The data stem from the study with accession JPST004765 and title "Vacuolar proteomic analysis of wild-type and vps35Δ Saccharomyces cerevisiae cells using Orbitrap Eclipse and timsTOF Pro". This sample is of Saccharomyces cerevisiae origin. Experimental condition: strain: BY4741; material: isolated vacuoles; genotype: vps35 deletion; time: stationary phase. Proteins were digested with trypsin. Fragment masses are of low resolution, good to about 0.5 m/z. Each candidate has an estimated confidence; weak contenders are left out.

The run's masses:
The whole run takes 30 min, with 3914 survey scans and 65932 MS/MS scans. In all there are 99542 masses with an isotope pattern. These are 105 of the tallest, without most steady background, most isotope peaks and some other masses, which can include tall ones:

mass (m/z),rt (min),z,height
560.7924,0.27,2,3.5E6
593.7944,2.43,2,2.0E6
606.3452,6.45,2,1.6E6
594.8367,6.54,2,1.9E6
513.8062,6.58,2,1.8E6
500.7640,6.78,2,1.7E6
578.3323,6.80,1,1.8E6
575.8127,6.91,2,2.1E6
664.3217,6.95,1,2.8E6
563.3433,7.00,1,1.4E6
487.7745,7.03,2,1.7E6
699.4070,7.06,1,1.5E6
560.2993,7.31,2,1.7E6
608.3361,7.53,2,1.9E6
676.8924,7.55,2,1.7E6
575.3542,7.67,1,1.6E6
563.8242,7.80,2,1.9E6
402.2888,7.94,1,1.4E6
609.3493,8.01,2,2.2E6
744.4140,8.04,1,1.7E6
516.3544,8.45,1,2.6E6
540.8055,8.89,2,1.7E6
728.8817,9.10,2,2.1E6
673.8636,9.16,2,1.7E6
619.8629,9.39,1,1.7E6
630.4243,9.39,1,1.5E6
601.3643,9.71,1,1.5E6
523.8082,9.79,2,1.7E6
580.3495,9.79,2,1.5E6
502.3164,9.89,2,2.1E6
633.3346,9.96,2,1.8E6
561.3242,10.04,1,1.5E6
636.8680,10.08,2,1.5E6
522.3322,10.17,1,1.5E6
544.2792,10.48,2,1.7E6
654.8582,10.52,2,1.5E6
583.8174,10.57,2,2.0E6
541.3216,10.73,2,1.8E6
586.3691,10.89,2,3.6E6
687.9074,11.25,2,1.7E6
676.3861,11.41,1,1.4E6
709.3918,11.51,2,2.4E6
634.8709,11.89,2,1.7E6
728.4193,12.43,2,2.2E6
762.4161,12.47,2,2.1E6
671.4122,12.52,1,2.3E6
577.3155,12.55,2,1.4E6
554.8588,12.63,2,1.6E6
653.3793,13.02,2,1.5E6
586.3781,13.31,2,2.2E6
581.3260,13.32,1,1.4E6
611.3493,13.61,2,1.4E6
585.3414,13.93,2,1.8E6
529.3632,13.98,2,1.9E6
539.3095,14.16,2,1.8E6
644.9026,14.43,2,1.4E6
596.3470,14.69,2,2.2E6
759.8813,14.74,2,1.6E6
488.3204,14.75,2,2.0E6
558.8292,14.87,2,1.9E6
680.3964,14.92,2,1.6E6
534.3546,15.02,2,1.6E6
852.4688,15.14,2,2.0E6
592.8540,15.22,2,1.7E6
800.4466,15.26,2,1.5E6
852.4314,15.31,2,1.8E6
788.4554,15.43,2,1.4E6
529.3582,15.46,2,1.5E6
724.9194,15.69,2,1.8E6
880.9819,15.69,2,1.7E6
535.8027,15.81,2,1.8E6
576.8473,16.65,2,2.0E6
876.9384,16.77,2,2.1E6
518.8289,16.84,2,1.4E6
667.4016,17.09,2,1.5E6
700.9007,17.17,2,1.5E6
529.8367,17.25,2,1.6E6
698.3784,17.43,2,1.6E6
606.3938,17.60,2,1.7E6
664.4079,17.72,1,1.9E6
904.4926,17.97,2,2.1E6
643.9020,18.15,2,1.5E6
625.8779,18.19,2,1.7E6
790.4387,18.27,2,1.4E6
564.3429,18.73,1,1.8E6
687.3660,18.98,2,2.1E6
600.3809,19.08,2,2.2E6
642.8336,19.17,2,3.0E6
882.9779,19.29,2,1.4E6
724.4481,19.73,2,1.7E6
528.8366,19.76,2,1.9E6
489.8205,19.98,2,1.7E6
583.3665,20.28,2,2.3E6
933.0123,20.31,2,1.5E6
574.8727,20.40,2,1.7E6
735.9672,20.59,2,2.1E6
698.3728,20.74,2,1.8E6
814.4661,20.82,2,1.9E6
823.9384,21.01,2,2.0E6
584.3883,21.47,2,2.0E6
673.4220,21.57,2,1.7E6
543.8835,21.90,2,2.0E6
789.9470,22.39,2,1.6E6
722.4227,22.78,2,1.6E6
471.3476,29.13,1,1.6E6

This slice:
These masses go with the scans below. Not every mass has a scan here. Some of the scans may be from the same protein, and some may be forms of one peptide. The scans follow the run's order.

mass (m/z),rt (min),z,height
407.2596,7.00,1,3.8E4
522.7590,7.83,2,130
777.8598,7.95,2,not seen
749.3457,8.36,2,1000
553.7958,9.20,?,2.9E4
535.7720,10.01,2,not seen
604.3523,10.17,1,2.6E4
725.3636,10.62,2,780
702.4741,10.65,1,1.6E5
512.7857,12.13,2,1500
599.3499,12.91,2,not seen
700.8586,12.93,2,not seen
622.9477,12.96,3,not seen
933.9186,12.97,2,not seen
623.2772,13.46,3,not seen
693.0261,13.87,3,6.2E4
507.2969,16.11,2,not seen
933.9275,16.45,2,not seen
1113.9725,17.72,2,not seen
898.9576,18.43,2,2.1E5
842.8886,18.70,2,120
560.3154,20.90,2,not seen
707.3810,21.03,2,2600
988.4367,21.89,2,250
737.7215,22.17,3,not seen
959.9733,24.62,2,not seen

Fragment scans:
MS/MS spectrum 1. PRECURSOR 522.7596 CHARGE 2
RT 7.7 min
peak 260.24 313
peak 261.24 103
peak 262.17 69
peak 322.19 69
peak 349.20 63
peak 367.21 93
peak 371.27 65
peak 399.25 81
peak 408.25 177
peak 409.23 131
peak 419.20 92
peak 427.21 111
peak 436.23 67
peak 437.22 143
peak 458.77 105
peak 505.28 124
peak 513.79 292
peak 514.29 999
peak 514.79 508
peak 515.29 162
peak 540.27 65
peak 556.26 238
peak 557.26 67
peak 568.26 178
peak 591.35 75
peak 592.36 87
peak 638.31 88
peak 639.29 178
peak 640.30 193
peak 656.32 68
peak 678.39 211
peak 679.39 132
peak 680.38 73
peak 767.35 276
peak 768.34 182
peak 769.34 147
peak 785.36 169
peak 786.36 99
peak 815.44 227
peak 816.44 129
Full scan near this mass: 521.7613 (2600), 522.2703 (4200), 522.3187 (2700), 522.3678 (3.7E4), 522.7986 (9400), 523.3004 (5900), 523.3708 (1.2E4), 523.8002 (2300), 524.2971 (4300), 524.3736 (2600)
Interpretation: QTHSMAELK (secure)
From: Serine/threonine-protein kinase HRK1 (HRK1, Q08732)
Annotated peaks:
peak 260.24 313 <y2+>
peak 261.24 103 <n/a>
peak 262.17 69 <n/a>
peak 322.19 69 <n/a>
peak 349.20 63 <b3-H2O+>
peak 367.21 93 <b3+>
peak 371.27 65 <y3-H2O+>
peak 399.25 81 <n/a>
peak 408.25 177 <y7++>
peak 409.23 131 <n/a>
peak 419.20 92 <n/a>
peak 427.21 111 <n/a>
peak 436.23 67 <b4-H2O+>
peak 437.22 143 <b4-NH3+>
peak 458.77 105 <y8++>
peak 505.28 124 <n/a>
peak 513.79 292 <precursor-H2O++>
peak 514.29 999 <n/a>
peak 514.79 508 <n/a>
peak 515.29 162 <n/a>
peak 540.27 65 <n/a>
peak 556.26 238 <n/a>
peak 557.26 67 <n/a>
peak 568.26 178 <b5-NH3+>
peak 591.35 75 <y5+>
peak 592.36 87 <n/a>
peak 638.31 88 <b6-H2O+>
peak 639.29 178 <b6-NH3+>
peak 640.30 193 <n/a>
peak 656.32 68 <b6+>
peak 678.39 211 <y6+>
peak 679.39 132 <n/a>
peak 680.38 73 <n/a>
peak 767.35 276 <b7-H2O+>
peak 768.34 182 <n/a>
peak 769.34 147 <n/a>
peak 785.36 169 <b7+>
peak 786.36 99 <b7+ iso1>
peak 815.44 227 <y7+>
peak 816.44 129 <y7+ iso1>

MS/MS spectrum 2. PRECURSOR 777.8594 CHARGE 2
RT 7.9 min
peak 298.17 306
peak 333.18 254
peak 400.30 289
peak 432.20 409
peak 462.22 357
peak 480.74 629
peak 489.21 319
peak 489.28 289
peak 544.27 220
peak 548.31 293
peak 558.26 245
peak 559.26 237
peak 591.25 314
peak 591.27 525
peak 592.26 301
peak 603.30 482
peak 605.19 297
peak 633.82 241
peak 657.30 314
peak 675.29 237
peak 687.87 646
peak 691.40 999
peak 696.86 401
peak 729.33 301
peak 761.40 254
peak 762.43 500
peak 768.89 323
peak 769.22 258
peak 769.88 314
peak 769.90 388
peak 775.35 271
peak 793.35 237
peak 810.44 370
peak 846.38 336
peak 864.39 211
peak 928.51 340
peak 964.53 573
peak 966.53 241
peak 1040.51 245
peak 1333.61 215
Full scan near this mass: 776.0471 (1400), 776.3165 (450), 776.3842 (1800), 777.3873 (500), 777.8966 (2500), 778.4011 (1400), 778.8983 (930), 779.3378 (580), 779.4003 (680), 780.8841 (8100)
Interpretation: SGSTEETTAN(deam)TGTIGK (favoured)
From: Transcription initiation factor TFIID subunit 14 (TAF14, P35189), if the peptide is right
Annotated peaks:
peak 298.17 306 <n/a>
peak 333.18 254 <b4+>
peak 400.30 289 <y4-H2O+>
peak 432.20 409 <y9++>
peak 462.22 357 <b5+>
peak 480.74 629 <n/a>
peak 489.21 319 <n/a>
peak 489.28 289 <n/a>
peak 544.27 220 <n/a>
peak 548.31 293 <n/a>
peak 558.26 245 <y6-H2O+>
peak 559.26 237 <n/a>
peak 591.25 314 <n/a>
peak 591.27 525 <b6+>
peak 592.26 301 <n/a>
peak 603.30 482 <n/a>
peak 605.19 297 <n/a>
peak 633.82 241 <n/a>
peak 657.30 314 <n/a>
peak 675.29 237 <b7-NH3+>
peak 687.87 646 <n/a>
peak 691.40 999 <y7+>
peak 696.86 401 <n/a>
peak 729.33 301 <n/a>
peak 761.40 254 <n/a>
peak 762.43 500 <y8+>
peak 768.89 323 <precursor-H2O++>
peak 769.22 258 <n/a>
peak 769.88 314 <n/a>
peak 769.90 388 <n/a>
peak 775.35 271 <b8-H2O+>
peak 793.35 237 <b8+>
peak 810.44 370 <n/a>
peak 846.38 336 <b9-H2O+>
peak 864.39 211 <b9+>
peak 928.51 340 <n/a>
peak 964.53 573 <y10+>
peak 966.53 241 <n/a>
peak 1040.51 245 <n/a>
peak 1333.61 215 <b14-H2O+>

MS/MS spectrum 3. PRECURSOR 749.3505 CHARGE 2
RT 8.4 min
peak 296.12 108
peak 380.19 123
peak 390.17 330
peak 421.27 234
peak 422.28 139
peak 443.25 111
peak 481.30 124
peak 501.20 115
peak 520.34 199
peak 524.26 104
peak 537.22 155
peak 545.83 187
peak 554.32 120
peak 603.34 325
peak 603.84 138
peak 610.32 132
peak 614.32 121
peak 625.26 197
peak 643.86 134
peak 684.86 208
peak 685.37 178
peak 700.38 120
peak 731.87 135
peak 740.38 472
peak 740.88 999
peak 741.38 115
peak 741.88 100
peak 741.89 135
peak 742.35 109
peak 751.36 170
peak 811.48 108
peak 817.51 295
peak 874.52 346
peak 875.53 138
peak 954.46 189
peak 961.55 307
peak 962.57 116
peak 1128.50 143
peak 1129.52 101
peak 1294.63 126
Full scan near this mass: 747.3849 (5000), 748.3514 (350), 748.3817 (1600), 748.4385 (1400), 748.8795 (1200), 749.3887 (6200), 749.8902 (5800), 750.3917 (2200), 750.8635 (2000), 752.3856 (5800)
Interpretation: EYDESGPSIVHHK (secure)
From: Actin (ACT1, P60010)
Annotated peaks:
peak 296.12 108 <n/a>
peak 380.19 123 <a3+>
peak 390.17 330 <b3-H2O+>
peak 421.27 234 <y3+>
peak 422.28 139 <n/a>
peak 443.25 111 <n/a>
peak 481.30 124 <y9++>
peak 501.20 115 <n/a>
peak 520.34 199 <y4+>
peak 524.26 104 <n/a>
peak 537.22 155 <b4+>
peak 545.83 187 <y10++>
peak 554.32 120 <n/a>
peak 603.34 325 <y11++>
peak 603.84 138 <n/a>
peak 610.32 132 <n/a>
peak 614.32 121 <n/a>
peak 625.26 197 <n/a>
peak 643.86 134 <n/a>
peak 684.86 208 <y12++>
peak 685.37 178 <n/a>
peak 700.38 120 <n/a>
peak 731.87 135 <n/a>
peak 740.38 472 <precursor-H2O++>
peak 740.88 999 <n/a>
peak 741.38 115 <n/a>
peak 741.88 100 <n/a>
peak 741.89 135 <n/a>
peak 742.35 109 <n/a>
peak 751.36 170 <n/a>
peak 811.48 108 <n/a>
peak 817.51 295 <y7+>
peak 874.52 346 <y8+>
peak 875.53 138 <y8+ iso1>
peak 954.46 189 <n/a>
peak 961.55 307 <y9+>
peak 962.57 116 <y9+ iso1>
peak 1128.50 143 <n/a>
peak 1129.52 101 <n/a>
peak 1294.63 126 <n/a>

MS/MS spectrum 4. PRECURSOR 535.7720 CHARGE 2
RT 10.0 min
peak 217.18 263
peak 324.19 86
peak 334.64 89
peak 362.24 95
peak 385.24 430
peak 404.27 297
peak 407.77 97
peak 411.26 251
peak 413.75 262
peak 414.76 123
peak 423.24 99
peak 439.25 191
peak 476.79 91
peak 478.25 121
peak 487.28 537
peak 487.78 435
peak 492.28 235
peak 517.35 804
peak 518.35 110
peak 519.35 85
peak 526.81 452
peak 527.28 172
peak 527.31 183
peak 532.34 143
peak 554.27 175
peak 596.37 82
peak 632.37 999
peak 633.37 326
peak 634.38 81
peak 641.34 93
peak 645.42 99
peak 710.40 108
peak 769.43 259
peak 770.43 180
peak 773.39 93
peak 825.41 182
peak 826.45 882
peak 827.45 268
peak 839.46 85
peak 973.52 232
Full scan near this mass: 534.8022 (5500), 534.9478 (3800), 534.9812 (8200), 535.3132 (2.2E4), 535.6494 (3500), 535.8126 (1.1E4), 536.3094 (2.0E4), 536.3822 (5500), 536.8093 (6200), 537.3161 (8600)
Interpretation: PFGHDLASAR (secure)
From: Glucose-6-phosphate 1-dehydrogenase (ZWF1, P11412)
Annotated peaks:
peak 217.18 263 <a2+>
peak 324.19 86 <n/a>
peak 334.64 89 <n/a>
peak 362.24 95 <n/a>
peak 385.24 430 <y7++>
peak 404.27 297 <y4+>
peak 407.77 97 <n/a>
peak 411.26 251 <a4+>
peak 413.75 262 <n/a>
peak 414.76 123 <n/a>
peak 423.24 99 <n/a>
peak 439.25 191 <b4+>
peak 476.79 91 <n/a>
peak 478.25 121 <n/a>
peak 487.28 537 <y9++>
peak 487.78 435 <n/a>
peak 492.28 235 <n/a>
peak 517.35 804 <y5+>
peak 518.35 110 <y5+ iso1>
peak 519.35 85 <n/a>
peak 526.81 452 <precursor-H2O++>
peak 527.28 172 <n/a>
peak 527.31 183 <n/a>
peak 532.34 143 <n/a>
peak 554.27 175 <b5+>
peak 596.37 82 <n/a>
peak 632.37 999 <y6+>
peak 633.37 326 <y6+ iso1>
peak 634.38 81 <n/a>
peak 641.34 93 <n/a>
peak 645.42 99 <n/a>
peak 710.40 108 <a7+>
peak 769.43 259 <y7+>
peak 770.43 180 <n/a>
peak 773.39 93 <n/a>
peak 825.41 182 <b8+>
peak 826.45 882 <y8+>
peak 827.45 268 <y8+ iso1>
peak 839.46 85 <n/a>
peak 973.52 232 <y9+>

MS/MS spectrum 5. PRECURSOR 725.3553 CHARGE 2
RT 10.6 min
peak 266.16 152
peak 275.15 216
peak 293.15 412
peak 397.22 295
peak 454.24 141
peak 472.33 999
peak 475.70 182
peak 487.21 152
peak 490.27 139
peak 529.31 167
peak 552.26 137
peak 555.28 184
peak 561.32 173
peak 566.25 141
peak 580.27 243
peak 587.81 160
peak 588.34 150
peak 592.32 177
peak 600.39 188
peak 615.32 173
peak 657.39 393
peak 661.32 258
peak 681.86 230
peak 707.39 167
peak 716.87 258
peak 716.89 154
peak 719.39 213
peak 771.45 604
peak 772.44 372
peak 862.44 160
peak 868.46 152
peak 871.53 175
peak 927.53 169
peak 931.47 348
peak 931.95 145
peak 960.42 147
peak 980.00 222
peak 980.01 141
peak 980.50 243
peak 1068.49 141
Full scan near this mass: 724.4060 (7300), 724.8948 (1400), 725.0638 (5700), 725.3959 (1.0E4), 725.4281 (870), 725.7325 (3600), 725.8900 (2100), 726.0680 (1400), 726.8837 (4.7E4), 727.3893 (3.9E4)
Interpretation: EYTEGVNGQPSIR (probable)
From: Protein MSN1 (MSN1, P22148)
Annotated peaks:
peak 266.16 152 <n/a>
peak 275.15 216 <b2-H2O+>
peak 293.15 412 <b2+>
peak 397.22 295 <n/a>
peak 454.24 141 <n/a>
peak 472.33 999 <y4+>
peak 475.70 182 <n/a>
peak 487.21 152 <n/a>
peak 490.27 139 <n/a>
peak 529.31 167 <n/a>
peak 552.26 137 <a5+>
peak 555.28 184 <n/a>
peak 561.32 173 <n/a>
peak 566.25 141 <n/a>
peak 580.27 243 <b5+>
peak 587.81 160 <n/a>
peak 588.34 150 <n/a>
peak 592.32 177 <n/a>
peak 600.39 188 <y5+>
peak 615.32 173 <n/a>
peak 657.39 393 <y6+>
peak 661.32 258 <b6-H2O+>
peak 681.86 230 <n/a>
peak 707.39 167 <n/a>
peak 716.87 258 <n/a>
peak 716.89 154 <n/a>
peak 719.39 213 <n/a>
peak 771.45 604 <y7+>
peak 772.44 372 <y7+ iso1>
peak 862.44 160 <n/a>
peak 868.46 152 <n/a>
peak 871.53 175 <n/a>
peak 927.53 169 <y9+>
peak 931.47 348 <n/a>
peak 931.95 145 <n/a>
peak 960.42 147 <b9-H2O+>
peak 980.00 222 <n/a>
peak 980.01 141 <n/a>
peak 980.50 243 <n/a>
peak 1068.49 141 <n/a>

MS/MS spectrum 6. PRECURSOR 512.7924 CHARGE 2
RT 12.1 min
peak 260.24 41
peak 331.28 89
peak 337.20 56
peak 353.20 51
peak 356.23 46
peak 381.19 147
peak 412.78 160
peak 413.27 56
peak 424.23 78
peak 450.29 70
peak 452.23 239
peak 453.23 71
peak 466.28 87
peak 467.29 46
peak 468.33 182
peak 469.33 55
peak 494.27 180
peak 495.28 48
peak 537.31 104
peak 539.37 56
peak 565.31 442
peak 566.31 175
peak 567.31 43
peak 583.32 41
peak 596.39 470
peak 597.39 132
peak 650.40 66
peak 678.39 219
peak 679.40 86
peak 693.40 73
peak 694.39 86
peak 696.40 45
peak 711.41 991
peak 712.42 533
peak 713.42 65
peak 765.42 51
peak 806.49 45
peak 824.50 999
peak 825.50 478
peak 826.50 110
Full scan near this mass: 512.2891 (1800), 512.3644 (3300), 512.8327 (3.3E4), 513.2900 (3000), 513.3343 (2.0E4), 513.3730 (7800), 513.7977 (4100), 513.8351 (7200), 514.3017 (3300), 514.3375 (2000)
Interpretation: SIIDGAHALK (secure)
From: Altered inheritance of mitochondria protein 6 (AIM6, Q07716)
Annotated peaks:
peak 260.24 41 <y2+>
peak 331.28 89 <y3+>
peak 337.20 56 <n/a>
peak 353.20 51 <n/a>
peak 356.23 46 <y7++>
peak 381.19 147 <n/a>
peak 412.78 160 <y8++>
peak 413.27 56 <n/a>
peak 424.23 78 <n/a>
peak 450.29 70 <y4-H2O+>
peak 452.23 239 <n/a>
peak 453.23 71 <n/a>
peak 466.28 87 <n/a>
peak 467.29 46 <n/a>
peak 468.33 182 <y4+>
peak 469.33 55 <n/a>
peak 494.27 180 <n/a>
peak 495.28 48 <n/a>
peak 537.31 104 <n/a>
peak 539.37 56 <n/a>
peak 565.31 442 <n/a>
peak 566.31 175 <n/a>
peak 567.31 43 <n/a>
peak 583.32 41 <n/a>
peak 596.39 470 <y6+>
peak 597.39 132 <y6+ iso1>
peak 650.40 66 <n/a>
peak 678.39 219 <n/a>
peak 679.40 86 <n/a>
peak 693.40 73 <y7-H2O+>
peak 694.39 86 <b7+>
peak 696.40 45 <n/a>
peak 711.41 991 <y7+>
peak 712.42 533 <y7+ iso1>
peak 713.42 65 <n/a>
peak 765.42 51 <b8+>
peak 806.49 45 <y8-H2O+>
peak 824.50 999 <y8+>
peak 825.50 478 <y8+ iso1>
peak 826.50 110 <n/a>

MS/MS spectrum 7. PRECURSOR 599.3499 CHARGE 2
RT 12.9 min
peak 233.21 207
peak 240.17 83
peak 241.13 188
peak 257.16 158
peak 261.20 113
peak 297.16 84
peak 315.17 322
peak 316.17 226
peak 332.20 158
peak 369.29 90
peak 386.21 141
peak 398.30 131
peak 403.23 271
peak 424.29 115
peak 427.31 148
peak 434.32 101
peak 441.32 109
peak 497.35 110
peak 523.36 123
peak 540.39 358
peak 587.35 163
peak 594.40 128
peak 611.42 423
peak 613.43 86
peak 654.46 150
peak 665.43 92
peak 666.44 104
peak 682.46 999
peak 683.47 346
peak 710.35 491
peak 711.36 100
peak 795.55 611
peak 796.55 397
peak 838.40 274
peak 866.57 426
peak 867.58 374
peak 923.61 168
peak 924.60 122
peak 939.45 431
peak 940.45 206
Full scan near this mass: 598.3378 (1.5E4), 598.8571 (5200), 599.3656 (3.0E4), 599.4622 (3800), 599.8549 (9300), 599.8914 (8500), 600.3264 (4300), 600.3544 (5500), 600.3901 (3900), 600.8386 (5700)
Interpretation: VAAK(cam)IAALAGQQ (favoured)
From: Large ribosomal subunit protein uL18 (RPL5, P26321), if the peptide is right
Annotated peaks:
peak 233.21 207 <n/a>
peak 240.17 83 <n/a>
peak 241.13 188 <n/a>
peak 257.16 158 <y2-H2O+>
peak 261.20 113 <n/a>
peak 297.16 84 <n/a>
peak 315.17 322 <y3-NH3+>
peak 316.17 226 <n/a>
peak 332.20 158 <y3+>
peak 369.29 90 <n/a>
peak 386.21 141 <y4-NH3+>
peak 398.30 131 <b8++>
peak 403.23 271 <y4+>
peak 424.29 115 <n/a>
peak 427.31 148 <b4+>
peak 434.32 101 <n/a>
peak 441.32 109 <n/a>
peak 497.35 110 <n/a>
peak 523.36 123 <b5-NH3+>
peak 540.39 358 <b5+>
peak 587.35 163 <y6+>
peak 594.40 128 <b6-NH3+>
peak 611.42 423 <b6+>
peak 613.43 86 <n/a>
peak 654.46 150 <a7+>
peak 665.43 92 <b7-NH3+>
peak 666.44 104 <n/a>
peak 682.46 999 <b7+>
peak 683.47 346 <b7+ iso1>
peak 710.35 491 <n/a>
peak 711.36 100 <n/a>
peak 795.55 611 <b8+>
peak 796.55 397 <b8+ iso1>
peak 838.40 274 <n/a>
peak 866.57 426 <b9+>
peak 867.58 374 <n/a>
peak 923.61 168 <b10+>
peak 924.60 122 <b10+ iso1>
peak 939.45 431 <n/a>
peak 940.45 206 <n/a>

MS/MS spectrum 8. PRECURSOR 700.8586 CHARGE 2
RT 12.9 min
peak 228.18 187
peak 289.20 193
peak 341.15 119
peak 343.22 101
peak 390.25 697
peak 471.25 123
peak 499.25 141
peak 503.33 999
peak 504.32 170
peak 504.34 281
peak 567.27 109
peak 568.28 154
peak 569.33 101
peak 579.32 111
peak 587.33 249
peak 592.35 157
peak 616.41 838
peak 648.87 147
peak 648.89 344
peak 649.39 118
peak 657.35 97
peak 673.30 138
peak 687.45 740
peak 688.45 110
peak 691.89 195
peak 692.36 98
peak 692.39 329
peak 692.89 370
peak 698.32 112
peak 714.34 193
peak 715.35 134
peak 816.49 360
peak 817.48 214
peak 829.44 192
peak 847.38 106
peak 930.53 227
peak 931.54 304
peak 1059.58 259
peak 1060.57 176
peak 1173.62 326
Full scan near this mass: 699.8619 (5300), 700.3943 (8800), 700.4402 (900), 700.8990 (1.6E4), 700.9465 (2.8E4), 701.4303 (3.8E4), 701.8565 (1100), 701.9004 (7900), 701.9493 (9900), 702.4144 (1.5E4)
Interpretation: NLNENEAILTNR (secure)
From: Protein MSN1 (MSN1, P22148)
Annotated peaks:
peak 228.18 187 <b2+>
peak 289.20 193 <y2+>
peak 341.15 119 <n/a>
peak 343.22 101 <n/a>
peak 390.25 697 <y3+>
peak 471.25 123 <b4+>
peak 499.25 141 <n/a>
peak 503.33 999 <y4+>
peak 504.32 170 <y4+ iso1>
peak 504.34 281 <n/a>
peak 567.27 109 <b5-H2O+>
peak 568.28 154 <b5-NH3+>
peak 569.33 101 <n/a>
peak 579.32 111 <n/a>
peak 587.33 249 <y10++>
peak 592.35 157 <n/a>
peak 616.41 838 <y5+>
peak 648.87 147 <n/a>
peak 648.89 344 <n/a>
peak 649.39 118 <n/a>
peak 657.35 97 <n/a>
peak 673.30 138 <n/a>
peak 687.45 740 <y6+>
peak 688.45 110 <y6+ iso1>
peak 691.89 195 <precursor-H2O++>
peak 692.36 98 <n/a>
peak 692.39 329 <n/a>
peak 692.89 370 <n/a>
peak 698.32 112 <n/a>
peak 714.34 193 <b6+>
peak 715.35 134 <n/a>
peak 816.49 360 <y7+>
peak 817.48 214 <y7+ iso1>
peak 829.44 192 <n/a>
peak 847.38 106 <n/a>
peak 930.53 227 <y8+>
peak 931.54 304 <n/a>
peak 1059.58 259 <y9+>
peak 1060.57 176 <y9+ iso1>
peak 1173.62 326 <y10+>

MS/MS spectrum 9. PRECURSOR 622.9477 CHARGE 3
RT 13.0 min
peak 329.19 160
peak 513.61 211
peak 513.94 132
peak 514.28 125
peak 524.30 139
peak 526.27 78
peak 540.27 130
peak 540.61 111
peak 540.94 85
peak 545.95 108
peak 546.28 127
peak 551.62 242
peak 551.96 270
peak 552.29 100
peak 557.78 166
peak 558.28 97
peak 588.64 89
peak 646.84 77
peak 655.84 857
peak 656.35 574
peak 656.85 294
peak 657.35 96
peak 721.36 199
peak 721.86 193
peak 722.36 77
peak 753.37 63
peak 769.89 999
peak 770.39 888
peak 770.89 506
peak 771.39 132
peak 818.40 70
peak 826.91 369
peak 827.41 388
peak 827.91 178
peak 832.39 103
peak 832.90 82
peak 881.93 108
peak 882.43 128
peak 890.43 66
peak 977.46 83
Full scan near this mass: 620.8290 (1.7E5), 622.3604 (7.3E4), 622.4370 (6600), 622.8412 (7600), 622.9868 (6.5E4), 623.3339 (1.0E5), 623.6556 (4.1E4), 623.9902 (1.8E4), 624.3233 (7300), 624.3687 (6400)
Interpretation: DVNPMPVHSHNDYWR (secure)
From: Altered inheritance of mitochondria protein 6 (AIM6, Q07716)
Annotated peaks:
peak 329.19 160 <b3+>
peak 513.61 211 <n/a>
peak 513.94 132 <y12+++>
peak 514.28 125 <n/a>
peak 524.30 139 <y3+>
peak 526.27 78 <n/a>
peak 540.27 130 <b5-NH3+>
peak 540.61 111 <n/a>
peak 540.94 85 <n/a>
peak 545.95 108 <n/a>
peak 546.28 127 <n/a>
peak 551.62 242 <n/a>
peak 551.96 270 <y13+++>
peak 552.29 100 <n/a>
peak 557.78 166 <y8++ or b10++>
peak 558.28 97 <n/a>
peak 588.64 89 <n/a>
peak 646.84 77 <y10-H2O++>
peak 655.84 857 <y10++>
peak 656.35 574 <n/a>
peak 656.85 294 <n/a>
peak 657.35 96 <n/a>
peak 721.36 199 <y11++>
peak 721.86 193 <n/a>
peak 722.36 77 <n/a>
peak 753.37 63 <n/a>
peak 769.89 999 <y12++>
peak 770.39 888 <n/a>
peak 770.89 506 <n/a>
peak 771.39 132 <n/a>
peak 818.40 70 <n/a>
peak 826.91 369 <y13++>
peak 827.41 388 <n/a>
peak 827.91 178 <n/a>
peak 832.39 103 <n/a>
peak 832.90 82 <n/a>
peak 881.93 108 <n/a>
peak 882.43 128 <n/a>
peak 890.43 66 <n/a>
peak 977.46 83 <y7+ or b9+>

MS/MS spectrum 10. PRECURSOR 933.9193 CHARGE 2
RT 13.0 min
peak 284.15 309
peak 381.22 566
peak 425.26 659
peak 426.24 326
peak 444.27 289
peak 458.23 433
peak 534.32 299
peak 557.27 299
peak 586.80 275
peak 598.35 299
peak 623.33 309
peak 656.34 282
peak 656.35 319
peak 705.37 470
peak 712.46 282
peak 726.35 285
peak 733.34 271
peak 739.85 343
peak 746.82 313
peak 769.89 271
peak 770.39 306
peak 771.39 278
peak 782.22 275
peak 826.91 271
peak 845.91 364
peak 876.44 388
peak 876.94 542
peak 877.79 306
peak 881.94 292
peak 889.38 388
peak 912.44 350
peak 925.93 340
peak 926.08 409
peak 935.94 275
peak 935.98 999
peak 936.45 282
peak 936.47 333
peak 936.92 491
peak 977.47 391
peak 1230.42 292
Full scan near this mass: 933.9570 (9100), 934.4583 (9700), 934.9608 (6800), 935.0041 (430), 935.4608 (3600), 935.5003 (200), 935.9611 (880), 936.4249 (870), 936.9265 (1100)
Interpretation: DVNPMPVHSHNDYWR (probable)
From: Altered inheritance of mitochondria protein 6 (AIM6, Q07716)
Annotated peaks:
peak 284.15 309 <n/a>
peak 381.22 566 <n/a>
peak 425.26 659 <n/a>
peak 426.24 326 <n/a>
peak 444.27 289 <n/a>
peak 458.23 433 <n/a>
peak 534.32 299 <n/a>
peak 557.27 299 <b5+>
peak 586.80 275 <n/a>
peak 598.35 299 <y9-H2O++>
peak 623.33 309 <n/a>
peak 656.34 282 <n/a>
peak 656.35 319 <n/a>
peak 705.37 470 <n/a>
peak 712.46 282 <y11-H2O++>
peak 726.35 285 <n/a>
peak 733.34 271 <n/a>
peak 739.85 343 <n/a>
peak 746.82 313 <n/a>
peak 769.89 271 <y12++>
peak 770.39 306 <n/a>
peak 771.39 278 <n/a>
peak 782.22 275 <n/a>
peak 826.91 271 <y13++>
peak 845.91 364 <n/a>
peak 876.44 388 <y14++>
peak 876.94 542 <n/a>
peak 877.79 306 <n/a>
peak 881.94 292 <n/a>
peak 889.38 388 <n/a>
peak 912.44 350 <n/a>
peak 925.93 340 <n/a>
peak 926.08 409 <n/a>
peak 935.94 275 <n/a>
peak 935.98 999 <n/a>
peak 936.45 282 <n/a>
peak 936.47 333 <n/a>
peak 936.92 491 <n/a>
peak 977.47 391 <y7+>
peak 1230.42 292 <n/a>

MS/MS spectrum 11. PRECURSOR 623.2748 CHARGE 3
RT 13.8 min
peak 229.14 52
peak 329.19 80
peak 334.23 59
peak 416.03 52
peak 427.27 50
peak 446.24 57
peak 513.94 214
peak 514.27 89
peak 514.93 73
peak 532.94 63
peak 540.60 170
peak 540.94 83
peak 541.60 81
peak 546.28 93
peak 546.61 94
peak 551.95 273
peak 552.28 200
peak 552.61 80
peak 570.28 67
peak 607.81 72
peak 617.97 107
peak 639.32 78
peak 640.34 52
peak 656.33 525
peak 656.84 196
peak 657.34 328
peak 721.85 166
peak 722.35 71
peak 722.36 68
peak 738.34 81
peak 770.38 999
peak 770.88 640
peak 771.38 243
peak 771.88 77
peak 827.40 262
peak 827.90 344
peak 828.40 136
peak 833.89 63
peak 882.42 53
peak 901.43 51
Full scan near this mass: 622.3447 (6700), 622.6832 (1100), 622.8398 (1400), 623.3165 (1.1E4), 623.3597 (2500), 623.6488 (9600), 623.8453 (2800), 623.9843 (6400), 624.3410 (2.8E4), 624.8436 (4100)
Relative to scan 9, the neutral mass is about 0.98 Da heavier. Shared peaks include that scan's b3+, y10++, y11++, y12++, y12+++, y13++ and y13+++.
Interpretation: DVNPMPVHSHN(deam)DYWR (probable)
From: Altered inheritance of mitochondria protein 6 (AIM6, Q07716)
Annotated peaks:
peak 229.14 52 <n/a>
peak 329.19 80 <b3+>
peak 334.23 59 <n/a>
peak 416.03 52 <n/a>
peak 427.27 50 <n/a>
peak 446.24 57 <n/a>
peak 513.94 214 <y12+++>
peak 514.27 89 <n/a>
peak 514.93 73 <n/a>
peak 532.94 63 <n/a>
peak 540.60 170 <n/a>
peak 540.94 83 <n/a>
peak 541.60 81 <n/a>
peak 546.28 93 <n/a>
peak 546.61 94 <n/a>
peak 551.95 273 <y13+++>
peak 552.28 200 <n/a>
peak 552.61 80 <n/a>
peak 570.28 67 <n/a>
peak 607.81 72 <y9++>
peak 617.97 107 <n/a>
peak 639.32 78 <y4+>
peak 640.34 52 <n/a>
peak 656.33 525 <y10++>
peak 656.84 196 <n/a>
peak 657.34 328 <n/a>
peak 721.85 166 <y11++>
peak 722.35 71 <n/a>
peak 722.36 68 <n/a>
peak 738.34 81 <n/a>
peak 770.38 999 <y12++>
peak 770.88 640 <n/a>
peak 771.38 243 <n/a>
peak 771.88 77 <n/a>
peak 827.40 262 <y13++>
peak 827.90 344 <n/a>
peak 828.40 136 <n/a>
peak 833.89 63 <n/a>
peak 882.42 53 <n/a>
peak 901.43 51 <n/a>

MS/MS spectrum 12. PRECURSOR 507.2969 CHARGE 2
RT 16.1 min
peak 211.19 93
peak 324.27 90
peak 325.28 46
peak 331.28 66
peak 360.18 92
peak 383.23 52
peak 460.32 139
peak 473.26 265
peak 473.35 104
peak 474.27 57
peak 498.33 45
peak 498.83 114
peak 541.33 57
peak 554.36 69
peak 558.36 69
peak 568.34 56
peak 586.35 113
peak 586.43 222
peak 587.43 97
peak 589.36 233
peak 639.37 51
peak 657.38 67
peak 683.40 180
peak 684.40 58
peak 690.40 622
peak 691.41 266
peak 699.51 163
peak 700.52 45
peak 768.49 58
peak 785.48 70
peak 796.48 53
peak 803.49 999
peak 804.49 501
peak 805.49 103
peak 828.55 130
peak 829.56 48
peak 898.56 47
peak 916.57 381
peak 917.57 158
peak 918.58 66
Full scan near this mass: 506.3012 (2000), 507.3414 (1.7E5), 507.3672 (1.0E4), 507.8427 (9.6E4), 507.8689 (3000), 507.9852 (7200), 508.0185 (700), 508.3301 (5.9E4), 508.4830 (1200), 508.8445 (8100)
Interpretation: PLLTEELAK (secure)
From: Transcription initiation factor TFIID subunit 14 (TAF14, P35189)
Annotated peaks:
peak 211.19 93 <b2+>
peak 324.27 90 <b3+>
peak 325.28 46 <n/a>
peak 331.28 66 <y3+>
peak 360.18 92 <n/a>
peak 383.23 52 <n/a>
peak 460.32 139 <y4+>
peak 473.26 265 <n/a>
peak 473.35 104 <n/a>
peak 474.27 57 <n/a>
peak 498.33 45 <precursor-H2O++>
peak 498.83 114 <n/a>
peak 541.33 57 <n/a>
peak 554.36 69 <b5+>
peak 558.36 69 <n/a>
peak 568.34 56 <n/a>
peak 586.35 113 <n/a>
peak 586.43 222 <n/a>
peak 587.43 97 <n/a>
peak 589.36 233 <y5+>
peak 639.37 51 <n/a>
peak 657.38 67 <n/a>
peak 683.40 180 <b6+>
peak 684.40 58 <b6+ iso1>
peak 690.40 622 <y6+>
peak 691.41 266 <y6+ iso1>
peak 699.51 163 <n/a>
peak 700.52 45 <n/a>
peak 768.49 58 <a7+>
peak 785.48 70 <y7-H2O+>
peak 796.48 53 <b7+>
peak 803.49 999 <y7+>
peak 804.49 501 <y7+ iso1>
peak 805.49 103 <n/a>
peak 828.55 130 <n/a>
peak 829.56 48 <n/a>
peak 898.56 47 <y8-H2O+>
peak 916.57 381 <y8+>
peak 917.57 158 <y8+ iso1>
peak 918.58 66 <n/a>

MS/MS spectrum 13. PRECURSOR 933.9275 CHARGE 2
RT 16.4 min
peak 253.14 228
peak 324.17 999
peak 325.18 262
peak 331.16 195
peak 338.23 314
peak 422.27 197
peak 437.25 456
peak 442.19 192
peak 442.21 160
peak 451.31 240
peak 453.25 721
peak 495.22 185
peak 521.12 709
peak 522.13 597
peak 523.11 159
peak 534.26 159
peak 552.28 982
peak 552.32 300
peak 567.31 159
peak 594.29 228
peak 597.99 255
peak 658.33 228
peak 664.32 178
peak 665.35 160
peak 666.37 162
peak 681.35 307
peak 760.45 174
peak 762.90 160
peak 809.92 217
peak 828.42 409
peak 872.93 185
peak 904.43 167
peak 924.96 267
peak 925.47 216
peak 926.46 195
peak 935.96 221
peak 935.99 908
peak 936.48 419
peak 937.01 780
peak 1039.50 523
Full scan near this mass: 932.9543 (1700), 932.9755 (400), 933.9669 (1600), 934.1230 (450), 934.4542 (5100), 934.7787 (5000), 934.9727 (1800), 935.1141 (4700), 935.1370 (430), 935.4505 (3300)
Interpretation: DHAIDLYGDSVEVDYR (secure)
From: GPI-anchor transamidase (GPI8, P49018)
Annotated peaks:
peak 253.14 228 <b2+>
peak 324.17 999 <b3+>
peak 325.18 262 <n/a>
peak 331.16 195 <n/a>
peak 338.23 314 <y2+>
peak 422.27 197 <n/a>
peak 437.25 456 <b4+>
peak 442.19 192 <n/a>
peak 442.21 160 <n/a>
peak 451.31 240 <n/a>
peak 453.25 721 <y3+>
peak 495.22 185 <n/a>
peak 521.12 709 <n/a>
peak 522.13 597 <n/a>
peak 523.11 159 <n/a>
peak 534.26 159 <b5-H2O+ or y4-H2O+>
peak 552.28 982 <y4+ or b5+>
peak 552.32 300 <n/a>
peak 567.31 159 <n/a>
peak 594.29 228 <n/a>
peak 597.99 255 <n/a>
peak 658.33 228 <y11++ or b12++>
peak 664.32 178 <y5-NH3+>
peak 665.35 160 <b6+>
peak 666.37 162 <n/a>
peak 681.35 307 <y5+>
peak 760.45 174 <n/a>
peak 762.90 160 <n/a>
peak 809.92 217 <n/a>
peak 828.42 409 <b7+>
peak 872.93 185 <n/a>
peak 904.43 167 <n/a>
peak 924.96 267 <precursor-H2O++>
peak 925.47 216 <n/a>
peak 926.46 195 <n/a>
peak 935.96 221 <n/a>
peak 935.99 908 <n/a>
peak 936.48 419 <n/a>
peak 937.01 780 <n/a>
peak 1039.50 523 <y9+>

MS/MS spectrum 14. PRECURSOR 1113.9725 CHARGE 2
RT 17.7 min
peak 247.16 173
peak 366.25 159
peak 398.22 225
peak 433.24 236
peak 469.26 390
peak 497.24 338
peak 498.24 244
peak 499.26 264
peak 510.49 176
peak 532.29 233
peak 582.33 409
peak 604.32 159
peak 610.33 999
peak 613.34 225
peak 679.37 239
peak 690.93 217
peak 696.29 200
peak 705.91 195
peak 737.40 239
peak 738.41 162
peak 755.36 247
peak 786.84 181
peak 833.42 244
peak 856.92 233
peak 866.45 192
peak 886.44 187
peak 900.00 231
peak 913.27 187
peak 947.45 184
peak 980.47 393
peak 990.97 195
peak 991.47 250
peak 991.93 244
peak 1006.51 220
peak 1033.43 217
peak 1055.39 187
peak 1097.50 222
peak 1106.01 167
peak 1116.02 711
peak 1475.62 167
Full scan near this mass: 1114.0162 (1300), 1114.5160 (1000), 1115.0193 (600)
Interpretation: M(ox)VSYISGNYDTDEGFDELR (probable)
From: Glucose-6-phosphate 1-dehydrogenase (ZWF1, P11412)
Annotated peaks:
peak 247.16 173 <b2+>
peak 366.25 159 <n/a>
peak 398.22 225 <n/a>
peak 433.24 236 <n/a>
peak 469.26 390 <a4+>
peak 497.24 338 <b4+>
peak 498.24 244 <n/a>
peak 499.26 264 <n/a>
peak 510.49 176 <n/a>
peak 532.29 233 <y4+>
peak 582.33 409 <a5+>
peak 604.32 159 <n/a>
peak 610.33 999 <b5+>
peak 613.34 225 <n/a>
peak 679.37 239 <y5+ or b6-H2O+>
peak 690.93 217 <n/a>
peak 696.29 200 <n/a>
peak 705.91 195 <n/a>
peak 737.40 239 <y12++ or b7-NH3+>
peak 738.41 162 <n/a>
peak 755.36 247 <n/a>
peak 786.84 181 <n/a>
peak 833.42 244 <n/a>
peak 856.92 233 <y15-H2O++>
peak 866.45 192 <n/a>
peak 886.44 187 <n/a>
peak 900.00 231 <n/a>
peak 913.27 187 <n/a>
peak 947.45 184 <y16++>
peak 980.47 393 <y8+>
peak 990.97 195 <y17++>
peak 991.47 250 <n/a>
peak 991.93 244 <n/a>
peak 1006.51 220 <n/a>
peak 1033.43 217 <n/a>
peak 1055.39 187 <n/a>
peak 1097.50 222 <n/a>
peak 1106.01 167 <n/a>
peak 1116.02 711 <n/a>
peak 1475.62 167 <n/a>

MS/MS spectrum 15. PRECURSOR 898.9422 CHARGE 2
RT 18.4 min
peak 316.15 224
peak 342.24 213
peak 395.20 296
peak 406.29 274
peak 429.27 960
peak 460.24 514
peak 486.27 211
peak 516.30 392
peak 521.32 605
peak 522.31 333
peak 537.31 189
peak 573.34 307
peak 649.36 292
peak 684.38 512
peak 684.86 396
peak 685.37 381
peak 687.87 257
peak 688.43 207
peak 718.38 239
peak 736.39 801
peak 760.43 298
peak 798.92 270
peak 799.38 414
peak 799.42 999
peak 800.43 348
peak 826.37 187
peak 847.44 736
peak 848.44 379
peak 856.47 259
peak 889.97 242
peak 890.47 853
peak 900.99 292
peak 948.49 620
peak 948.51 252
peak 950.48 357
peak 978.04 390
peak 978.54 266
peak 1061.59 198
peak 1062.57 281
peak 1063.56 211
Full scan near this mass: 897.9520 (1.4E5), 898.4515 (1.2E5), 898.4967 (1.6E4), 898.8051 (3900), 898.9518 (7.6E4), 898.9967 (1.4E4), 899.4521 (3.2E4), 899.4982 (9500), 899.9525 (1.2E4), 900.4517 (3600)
Interpretation: SLIDSGYLTYYDMKK (secure)
From: Altered inheritance of mitochondria protein 6 (AIM6, Q07716)
Annotated peaks:
peak 316.15 224 <n/a>
peak 342.24 213 <n/a>
peak 395.20 296 <n/a>
peak 406.29 274 <y3+>
peak 429.27 960 <b4+>
peak 460.24 514 <n/a>
peak 486.27 211 <n/a>
peak 516.30 392 <b5+>
peak 521.32 605 <y4+>
peak 522.31 333 <n/a>
peak 537.31 189 <n/a>
peak 573.34 307 <b6+>
peak 649.36 292 <n/a>
peak 684.38 512 <y5+>
peak 684.86 396 <y11++>
peak 685.37 381 <n/a>
peak 687.87 257 <n/a>
peak 688.43 207 <n/a>
peak 718.38 239 <b7-H2O+>
peak 736.39 801 <b7+>
peak 760.43 298 <n/a>
peak 798.92 270 <n/a>
peak 799.38 414 <y13++>
peak 799.42 999 <n/a>
peak 800.43 348 <n/a>
peak 826.37 187 <n/a>
peak 847.44 736 <y6+>
peak 848.44 379 <y6+ iso1>
peak 856.47 259 <n/a>
peak 889.97 242 <precursor-H2O++>
peak 890.47 853 <n/a>
peak 900.99 292 <n/a>
peak 948.49 620 <y7+>
peak 948.51 252 <n/a>
peak 950.48 357 <b9+>
peak 978.04 390 <n/a>
peak 978.54 266 <n/a>
peak 1061.59 198 <y8+>
peak 1062.57 281 <n/a>
peak 1063.56 211 <n/a>

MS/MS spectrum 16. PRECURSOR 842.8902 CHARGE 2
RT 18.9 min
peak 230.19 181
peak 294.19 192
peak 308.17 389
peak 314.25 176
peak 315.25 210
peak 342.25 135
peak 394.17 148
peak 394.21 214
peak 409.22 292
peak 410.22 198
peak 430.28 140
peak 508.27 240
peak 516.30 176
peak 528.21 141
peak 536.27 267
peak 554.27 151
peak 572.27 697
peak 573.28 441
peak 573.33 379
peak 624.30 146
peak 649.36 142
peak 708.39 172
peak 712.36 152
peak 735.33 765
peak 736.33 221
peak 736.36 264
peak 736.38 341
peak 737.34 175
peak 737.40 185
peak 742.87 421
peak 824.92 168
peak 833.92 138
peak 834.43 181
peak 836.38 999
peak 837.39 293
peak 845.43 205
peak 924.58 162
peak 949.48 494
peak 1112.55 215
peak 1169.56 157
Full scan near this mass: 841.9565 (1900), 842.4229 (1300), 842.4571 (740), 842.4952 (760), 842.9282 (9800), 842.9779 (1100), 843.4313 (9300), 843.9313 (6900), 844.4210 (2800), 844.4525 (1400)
Compared with scan 15, the neutral mass is about 112.10 Da lighter. The peaks in common include scan 15's b5+. Moved by the same mass: scan 15's y3+ to 294.19 (y2+ here), y4+ to 409.22 (y3+ here), y5+ to 572.27 (y4+ here), y6+ to 735.33 (y5+ here), y7+ to 836.38 (y6+ here).
Interpretation: SLIDSGYLTYYDM(ox)K (secure)
From: Altered inheritance of mitochondria protein 6 (AIM6, Q07716)
Annotated peaks:
peak 230.19 181 <n/a>
peak 294.19 192 <y2+>
peak 308.17 389 <n/a>
peak 314.25 176 <b3+>
peak 315.25 210 <n/a>
peak 342.25 135 <n/a>
peak 394.17 148 <n/a>
peak 394.21 214 <n/a>
peak 409.22 292 <y3+>
peak 410.22 198 <n/a>
peak 430.28 140 <n/a>
peak 508.27 240 <n/a>
peak 516.30 176 <b5+>
peak 528.21 141 <n/a>
peak 536.27 267 <n/a>
peak 554.27 151 <y4-H2O+>
peak 572.27 697 <y4+>
peak 573.28 441 <n/a>
peak 573.33 379 <n/a>
peak 624.30 146 <n/a>
peak 649.36 142 <n/a>
peak 708.39 172 <a7+>
peak 712.36 152 <n/a>
peak 735.33 765 <y5+>
peak 736.33 221 <n/a>
peak 736.36 264 <n/a>
peak 736.38 341 <n/a>
peak 737.34 175 <n/a>
peak 737.40 185 <n/a>
peak 742.87 421 <y12++>
peak 824.92 168 <n/a>
peak 833.92 138 <precursor-H2O++>
peak 834.43 181 <n/a>
peak 836.38 999 <y6+>
peak 837.39 293 <y6+ iso1>
peak 845.43 205 <n/a>
peak 924.58 162 <n/a>
peak 949.48 494 <y7+>
peak 1112.55 215 <y8+>
peak 1169.56 157 <y9+>

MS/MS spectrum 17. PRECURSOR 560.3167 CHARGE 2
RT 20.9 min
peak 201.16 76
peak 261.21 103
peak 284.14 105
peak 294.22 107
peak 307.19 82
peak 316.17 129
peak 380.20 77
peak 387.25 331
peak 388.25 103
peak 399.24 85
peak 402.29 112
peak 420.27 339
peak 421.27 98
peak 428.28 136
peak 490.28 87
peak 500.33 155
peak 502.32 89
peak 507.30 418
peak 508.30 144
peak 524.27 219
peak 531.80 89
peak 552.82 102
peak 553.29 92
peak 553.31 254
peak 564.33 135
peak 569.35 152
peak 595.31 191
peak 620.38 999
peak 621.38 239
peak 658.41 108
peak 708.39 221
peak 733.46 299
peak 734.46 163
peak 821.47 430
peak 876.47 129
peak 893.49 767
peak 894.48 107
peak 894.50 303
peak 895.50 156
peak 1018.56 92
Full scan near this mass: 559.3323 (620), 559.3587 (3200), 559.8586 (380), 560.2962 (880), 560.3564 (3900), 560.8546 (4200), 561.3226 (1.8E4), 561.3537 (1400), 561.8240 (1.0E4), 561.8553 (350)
Interpretation: LIC(cam)LLSLC(cam)K (secure)
From: Vacuolar protein sorting-associated protein 33 (VPS33, P20795)
Annotated peaks:
peak 201.16 76 <n/a>
peak 261.21 103 <n/a>
peak 284.14 105 <n/a>
peak 294.22 107 <n/a>
peak 307.19 82 <y2+>
peak 316.17 129 <n/a>
peak 380.20 77 <n/a>
peak 387.25 331 <b3+>
peak 388.25 103 <b3+ iso1>
peak 399.24 85 <n/a>
peak 402.29 112 <y3-H2O+>
peak 420.27 339 <y3+>
peak 421.27 98 <y3+ iso1>
peak 428.28 136 <n/a>
peak 490.28 87 <y4-NH3+>
peak 500.33 155 <b4+>
peak 502.32 89 <n/a>
peak 507.30 418 <y4+>
peak 508.30 144 <y4+ iso1>
peak 524.27 219 <n/a>
peak 531.80 89 <n/a>
peak 552.82 102 <n/a>
peak 553.29 92 <n/a>
peak 553.31 254 <n/a>
peak 564.33 135 <n/a>
peak 569.35 152 <n/a>
peak 595.31 191 <b5-H2O+>
peak 620.38 999 <y5+>
peak 621.38 239 <y5+ iso1>
peak 658.41 108 <n/a>
peak 708.39 221 <n/a>
peak 733.46 299 <y6+>
peak 734.46 163 <y6+ iso1>
peak 821.47 430 <n/a>
peak 876.47 129 <y7-NH3+>
peak 893.49 767 <y7+>
peak 894.48 107 <y7+ iso1>
peak 894.50 303 <n/a>
peak 895.50 156 <n/a>
peak 1018.56 92 <n/a>

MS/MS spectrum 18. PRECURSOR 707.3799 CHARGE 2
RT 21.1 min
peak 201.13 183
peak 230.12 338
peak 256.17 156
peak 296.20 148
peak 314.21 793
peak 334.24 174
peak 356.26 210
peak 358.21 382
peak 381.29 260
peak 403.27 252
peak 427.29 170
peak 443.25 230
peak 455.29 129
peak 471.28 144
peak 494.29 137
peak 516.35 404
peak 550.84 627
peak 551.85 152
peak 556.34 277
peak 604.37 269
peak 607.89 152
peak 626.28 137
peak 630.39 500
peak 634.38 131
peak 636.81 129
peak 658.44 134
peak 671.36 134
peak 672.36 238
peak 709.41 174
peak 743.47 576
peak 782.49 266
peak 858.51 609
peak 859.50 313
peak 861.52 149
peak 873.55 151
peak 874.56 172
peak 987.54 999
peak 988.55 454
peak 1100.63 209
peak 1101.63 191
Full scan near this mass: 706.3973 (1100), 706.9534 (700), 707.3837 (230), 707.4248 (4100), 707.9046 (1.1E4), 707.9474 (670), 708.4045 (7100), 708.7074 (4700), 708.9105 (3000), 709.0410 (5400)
Interpretation: EALIEDINIDIR (secure)
From: Riboflavin kinase (FMN1, Q03778)
Annotated peaks:
peak 201.13 183 <b2+>
peak 230.12 338 <n/a>
peak 256.17 156 <n/a>
peak 296.20 148 <b3-H2O+>
peak 314.21 793 <b3+>
peak 334.24 174 <n/a>
peak 356.26 210 <n/a>
peak 358.21 382 <n/a>
peak 381.29 260 <n/a>
peak 403.27 252 <y3+>
peak 427.29 170 <b4+>
peak 443.25 230 <n/a>
peak 455.29 129 <n/a>
peak 471.28 144 <n/a>
peak 494.29 137 <y8++>
peak 516.35 404 <y4+>
peak 550.84 627 <y9++>
peak 551.85 152 <n/a>
peak 556.34 277 <b5+>
peak 604.37 269 <n/a>
peak 607.89 152 <n/a>
peak 626.28 137 <n/a>
peak 630.39 500 <y5+>
peak 634.38 131 <n/a>
peak 636.81 129 <n/a>
peak 658.44 134 <n/a>
peak 671.36 134 <b6+>
peak 672.36 238 <n/a>
peak 709.41 174 <n/a>
peak 743.47 576 <y6+>
peak 782.49 266 <n/a>
peak 858.51 609 <y7+>
peak 859.50 313 <y7+ iso1>
peak 861.52 149 <n/a>
peak 873.55 151 <n/a>
peak 874.56 172 <n/a>
peak 987.54 999 <y8+>
peak 988.55 454 <y8+ iso1>
peak 1100.63 209 <y9+>
peak 1101.63 191 <n/a>

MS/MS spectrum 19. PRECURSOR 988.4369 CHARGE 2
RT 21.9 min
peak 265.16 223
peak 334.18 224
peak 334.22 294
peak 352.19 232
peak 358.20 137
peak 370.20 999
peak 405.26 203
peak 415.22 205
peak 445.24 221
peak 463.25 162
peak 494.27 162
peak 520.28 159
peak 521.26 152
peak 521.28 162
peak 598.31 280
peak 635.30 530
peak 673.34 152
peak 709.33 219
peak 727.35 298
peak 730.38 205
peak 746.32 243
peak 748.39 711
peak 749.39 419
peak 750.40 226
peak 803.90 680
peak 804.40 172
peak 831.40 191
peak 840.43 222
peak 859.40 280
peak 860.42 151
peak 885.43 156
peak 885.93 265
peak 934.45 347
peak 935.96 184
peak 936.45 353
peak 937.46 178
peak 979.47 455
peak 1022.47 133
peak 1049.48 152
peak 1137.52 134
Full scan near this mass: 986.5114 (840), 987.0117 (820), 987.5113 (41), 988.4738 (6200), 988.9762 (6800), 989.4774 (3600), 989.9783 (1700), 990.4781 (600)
Interpretation: GYLADDIDADSLEDIYTS (secure)
From: Large ribosomal subunit protein uL18 (RPL5, P26321)
Annotated peaks:
peak 265.16 223 <n/a>
peak 334.18 224 <n/a>
peak 334.22 294 <b3+>
peak 352.19 232 <y3-H2O+>
peak 358.20 137 <n/a>
peak 370.20 999 <y3+>
peak 405.26 203 <b4+>
peak 415.22 205 <n/a>
peak 445.24 221 <n/a>
peak 463.25 162 <n/a>
peak 494.27 162 <n/a>
peak 520.28 159 <b5+>
peak 521.26 152 <n/a>
peak 521.28 162 <n/a>
peak 598.31 280 <y5+>
peak 635.30 530 <b6+>
peak 673.34 152 <n/a>
peak 709.33 219 <y6-H2O+>
peak 727.35 298 <y6+>
peak 730.38 205 <b7-H2O+>
peak 746.32 243 <n/a>
peak 748.39 711 <b7+>
peak 749.39 419 <b7+ iso1>
peak 750.40 226 <n/a>
peak 803.90 680 <n/a>
peak 804.40 172 <n/a>
peak 831.40 191 <n/a>
peak 840.43 222 <y7+>
peak 859.40 280 <n/a>
peak 860.42 151 <n/a>
peak 885.43 156 <n/a>
peak 885.93 265 <n/a>
peak 934.45 347 <b9+>
peak 935.96 184 <n/a>
peak 936.45 353 <n/a>
peak 937.46 178 <n/a>
peak 979.47 455 <precursor-H2O++>
peak 1022.47 133 <n/a>
peak 1049.48 152 <b10+>
peak 1137.52 134 <n/a>

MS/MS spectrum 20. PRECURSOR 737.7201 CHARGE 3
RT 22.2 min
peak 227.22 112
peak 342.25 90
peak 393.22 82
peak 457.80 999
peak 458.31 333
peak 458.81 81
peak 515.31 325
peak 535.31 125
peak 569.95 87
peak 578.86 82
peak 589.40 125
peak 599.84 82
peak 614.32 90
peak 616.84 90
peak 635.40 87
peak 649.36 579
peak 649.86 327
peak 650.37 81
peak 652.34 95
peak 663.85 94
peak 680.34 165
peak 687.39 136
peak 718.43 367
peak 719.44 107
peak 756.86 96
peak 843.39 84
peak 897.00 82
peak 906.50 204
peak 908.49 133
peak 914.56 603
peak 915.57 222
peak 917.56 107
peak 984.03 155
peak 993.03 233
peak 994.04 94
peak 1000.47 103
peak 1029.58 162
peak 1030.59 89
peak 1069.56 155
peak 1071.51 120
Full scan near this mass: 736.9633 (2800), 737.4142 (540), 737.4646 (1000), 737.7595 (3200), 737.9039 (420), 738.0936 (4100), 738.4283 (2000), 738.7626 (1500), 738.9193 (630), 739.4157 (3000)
Interpretation: ILAVGHN(deam)EAYLDPVELTLDK (favoured)
From: Altered inheritance of mitochondria protein 6 (AIM6, Q07716), if the peptide is right
Annotated peaks:
peak 227.22 112 <b2+>
peak 342.25 90 <n/a>
peak 393.22 82 <n/a>
peak 457.80 999 <y8++>
peak 458.31 333 <n/a>
peak 458.81 81 <n/a>
peak 515.31 325 <y9++>
peak 535.31 125 <b10++>
peak 569.95 87 <n/a>
peak 578.86 82 <n/a>
peak 589.40 125 <y5+>
peak 599.84 82 <n/a>
peak 614.32 90 <n/a>
peak 616.84 90 <n/a>
peak 635.40 87 <n/a>
peak 649.36 579 <b12++>
peak 649.86 327 <n/a>
peak 650.37 81 <n/a>
peak 652.34 95 <n/a>
peak 663.85 94 <n/a>
peak 680.34 165 <n/a>
peak 687.39 136 <n/a>
peak 718.43 367 <y6+>
peak 719.44 107 <y6+ iso1>
peak 756.86 96 <n/a>
peak 843.39 84 <n/a>
peak 897.00 82 <n/a>
peak 906.50 204 <b9+>
peak 908.49 133 <n/a>
peak 914.56 603 <y8+>
peak 915.57 222 <y8+ iso1>
peak 917.56 107 <n/a>
peak 984.03 155 <y18-H2O++>
peak 993.03 233 <y18++>
peak 994.04 94 <n/a>
peak 1000.47 103 <n/a>
peak 1029.58 162 <y9+>
peak 1030.59 89 <y9+ iso1>
peak 1069.56 155 <b10+>
peak 1071.51 120 <n/a>

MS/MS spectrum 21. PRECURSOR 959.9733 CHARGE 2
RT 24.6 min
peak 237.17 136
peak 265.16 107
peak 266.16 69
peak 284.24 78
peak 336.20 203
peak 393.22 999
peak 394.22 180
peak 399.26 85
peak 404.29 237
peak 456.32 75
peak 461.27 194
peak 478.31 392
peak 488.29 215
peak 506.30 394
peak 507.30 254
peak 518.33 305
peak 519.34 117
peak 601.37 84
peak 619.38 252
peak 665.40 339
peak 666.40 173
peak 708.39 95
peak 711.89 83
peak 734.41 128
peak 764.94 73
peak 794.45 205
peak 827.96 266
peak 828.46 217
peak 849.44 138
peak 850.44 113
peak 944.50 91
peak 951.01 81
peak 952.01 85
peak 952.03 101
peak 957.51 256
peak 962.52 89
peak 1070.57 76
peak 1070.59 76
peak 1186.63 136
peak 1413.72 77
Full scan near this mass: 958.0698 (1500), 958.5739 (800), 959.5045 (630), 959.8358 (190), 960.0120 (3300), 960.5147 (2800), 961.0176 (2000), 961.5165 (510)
Interpretation: TYAGILDDLYEFNSGIK (secure)
From: Vacuolar protein sorting-associated protein 33 (VPS33, P20795)
Annotated peaks:
peak 237.17 136 <a2+>
peak 265.16 107 <b2+>
peak 266.16 69 <n/a>
peak 284.24 78 <n/a>
peak 336.20 203 <b3+>
peak 393.22 999 <b4+>
peak 394.22 180 <b4+ iso1>
peak 399.26 85 <n/a>
peak 404.29 237 <y4+>
peak 456.32 75 <n/a>
peak 461.27 194 <n/a>
peak 478.31 392 <a5+>
peak 488.29 215 <b5-H2O+>
peak 506.30 394 <b5+>
peak 507.30 254 <n/a>
peak 518.33 305 <y5+>
peak 519.34 117 <y5+ iso1>
peak 601.37 84 <b6-H2O+>
peak 619.38 252 <b6+>
peak 665.40 339 <y6+>
peak 666.40 173 <y6+ iso1>
peak 708.39 95 <n/a>
peak 711.89 83 <n/a>
peak 734.41 128 <b7+>
peak 764.94 73 <n/a>
peak 794.45 205 <y7+>
peak 827.96 266 <y15++>
peak 828.46 217 <n/a>
peak 849.44 138 <b8+>
peak 850.44 113 <n/a>
peak 944.50 91 <b9-H2O+>
peak 951.01 81 <precursor-H2O++>
peak 952.01 85 <n/a>
peak 952.03 101 <n/a>
peak 957.51 256 <y8+>
peak 962.52 89 <b9+>
peak 1070.57 76 <y9+>
peak 1070.59 76 <n/a>
peak 1186.63 136 <n/a>
peak 1413.72 77 <y12+>

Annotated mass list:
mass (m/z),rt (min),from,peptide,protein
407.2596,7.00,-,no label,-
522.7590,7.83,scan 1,QTHSMAELK,HRK1
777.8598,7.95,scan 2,SGSTEETTAN(deam)TGTIGK (uncertain),"TAF14, if the peptide is right"
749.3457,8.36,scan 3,EYDESGPSIVHHK,ACT1
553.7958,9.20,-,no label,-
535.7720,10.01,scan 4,PFGHDLASAR,ZWF1
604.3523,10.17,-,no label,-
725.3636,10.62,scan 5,EYTEGVNGQPSIR,MSN1
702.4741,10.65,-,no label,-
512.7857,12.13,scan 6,SIIDGAHALK,AIM6
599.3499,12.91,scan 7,VAAK(cam)IAALAGQQ (uncertain),"RPL5, if the peptide is right"
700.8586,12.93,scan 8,NLNENEAILTNR,MSN1
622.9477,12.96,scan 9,DVNPMPVHSHNDYWR,AIM6
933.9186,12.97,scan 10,DVNPMPVHSHNDYWR,AIM6
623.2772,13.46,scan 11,DVNPMPVHSHN(deam)DYWR,AIM6
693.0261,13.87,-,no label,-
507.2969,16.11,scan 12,PLLTEELAK,TAF14
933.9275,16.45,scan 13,DHAIDLYGDSVEVDYR,GPI8
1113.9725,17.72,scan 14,M(ox)VSYISGNYDTDEGFDELR,ZWF1
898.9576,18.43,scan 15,SLIDSGYLTYYDMKK,AIM6
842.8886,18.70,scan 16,SLIDSGYLTYYDM(ox)K,AIM6
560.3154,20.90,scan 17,LIC(cam)LLSLC(cam)K,VPS33
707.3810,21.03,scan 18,EALIEDINIDIR,FMN1
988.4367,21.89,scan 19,GYLADDIDADSLEDIYTS,RPL5
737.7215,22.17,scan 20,ILAVGHN(deam)EAYLDPVELTLDK (uncertain),"AIM6, if the peptide is right"
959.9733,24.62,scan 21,TYAGILDDLYEFNSGIK,VPS33

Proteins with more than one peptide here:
- Scans 4 and 14: 2 peptides of Glucose-6-phosphate 1-dehydrogenase (ZWF1, P11412). These scans cover residues 87-105 and 158-167 of its 505 residues.
- Scans 5 and 8: 2 peptides of Protein MSN1 (MSN1, P22148). These scans cover residues 11-22 and 293-305 of its 382 residues.
- Scans 6, 9, 10, 11, 15 and 16: 4 peptides of Altered inheritance of mitochondria protein 6 (AIM6, Q07716). These scans cover residues 111-125, 230-244 and 337-346 of its 390 residues. Scan 20 may belong here too.
- Scans 17 and 21: 2 peptides of Vacuolar protein sorting-associated protein 33 (VPS33, P20795). These scans cover residues 294-310 and 444-452 of its 691 residues.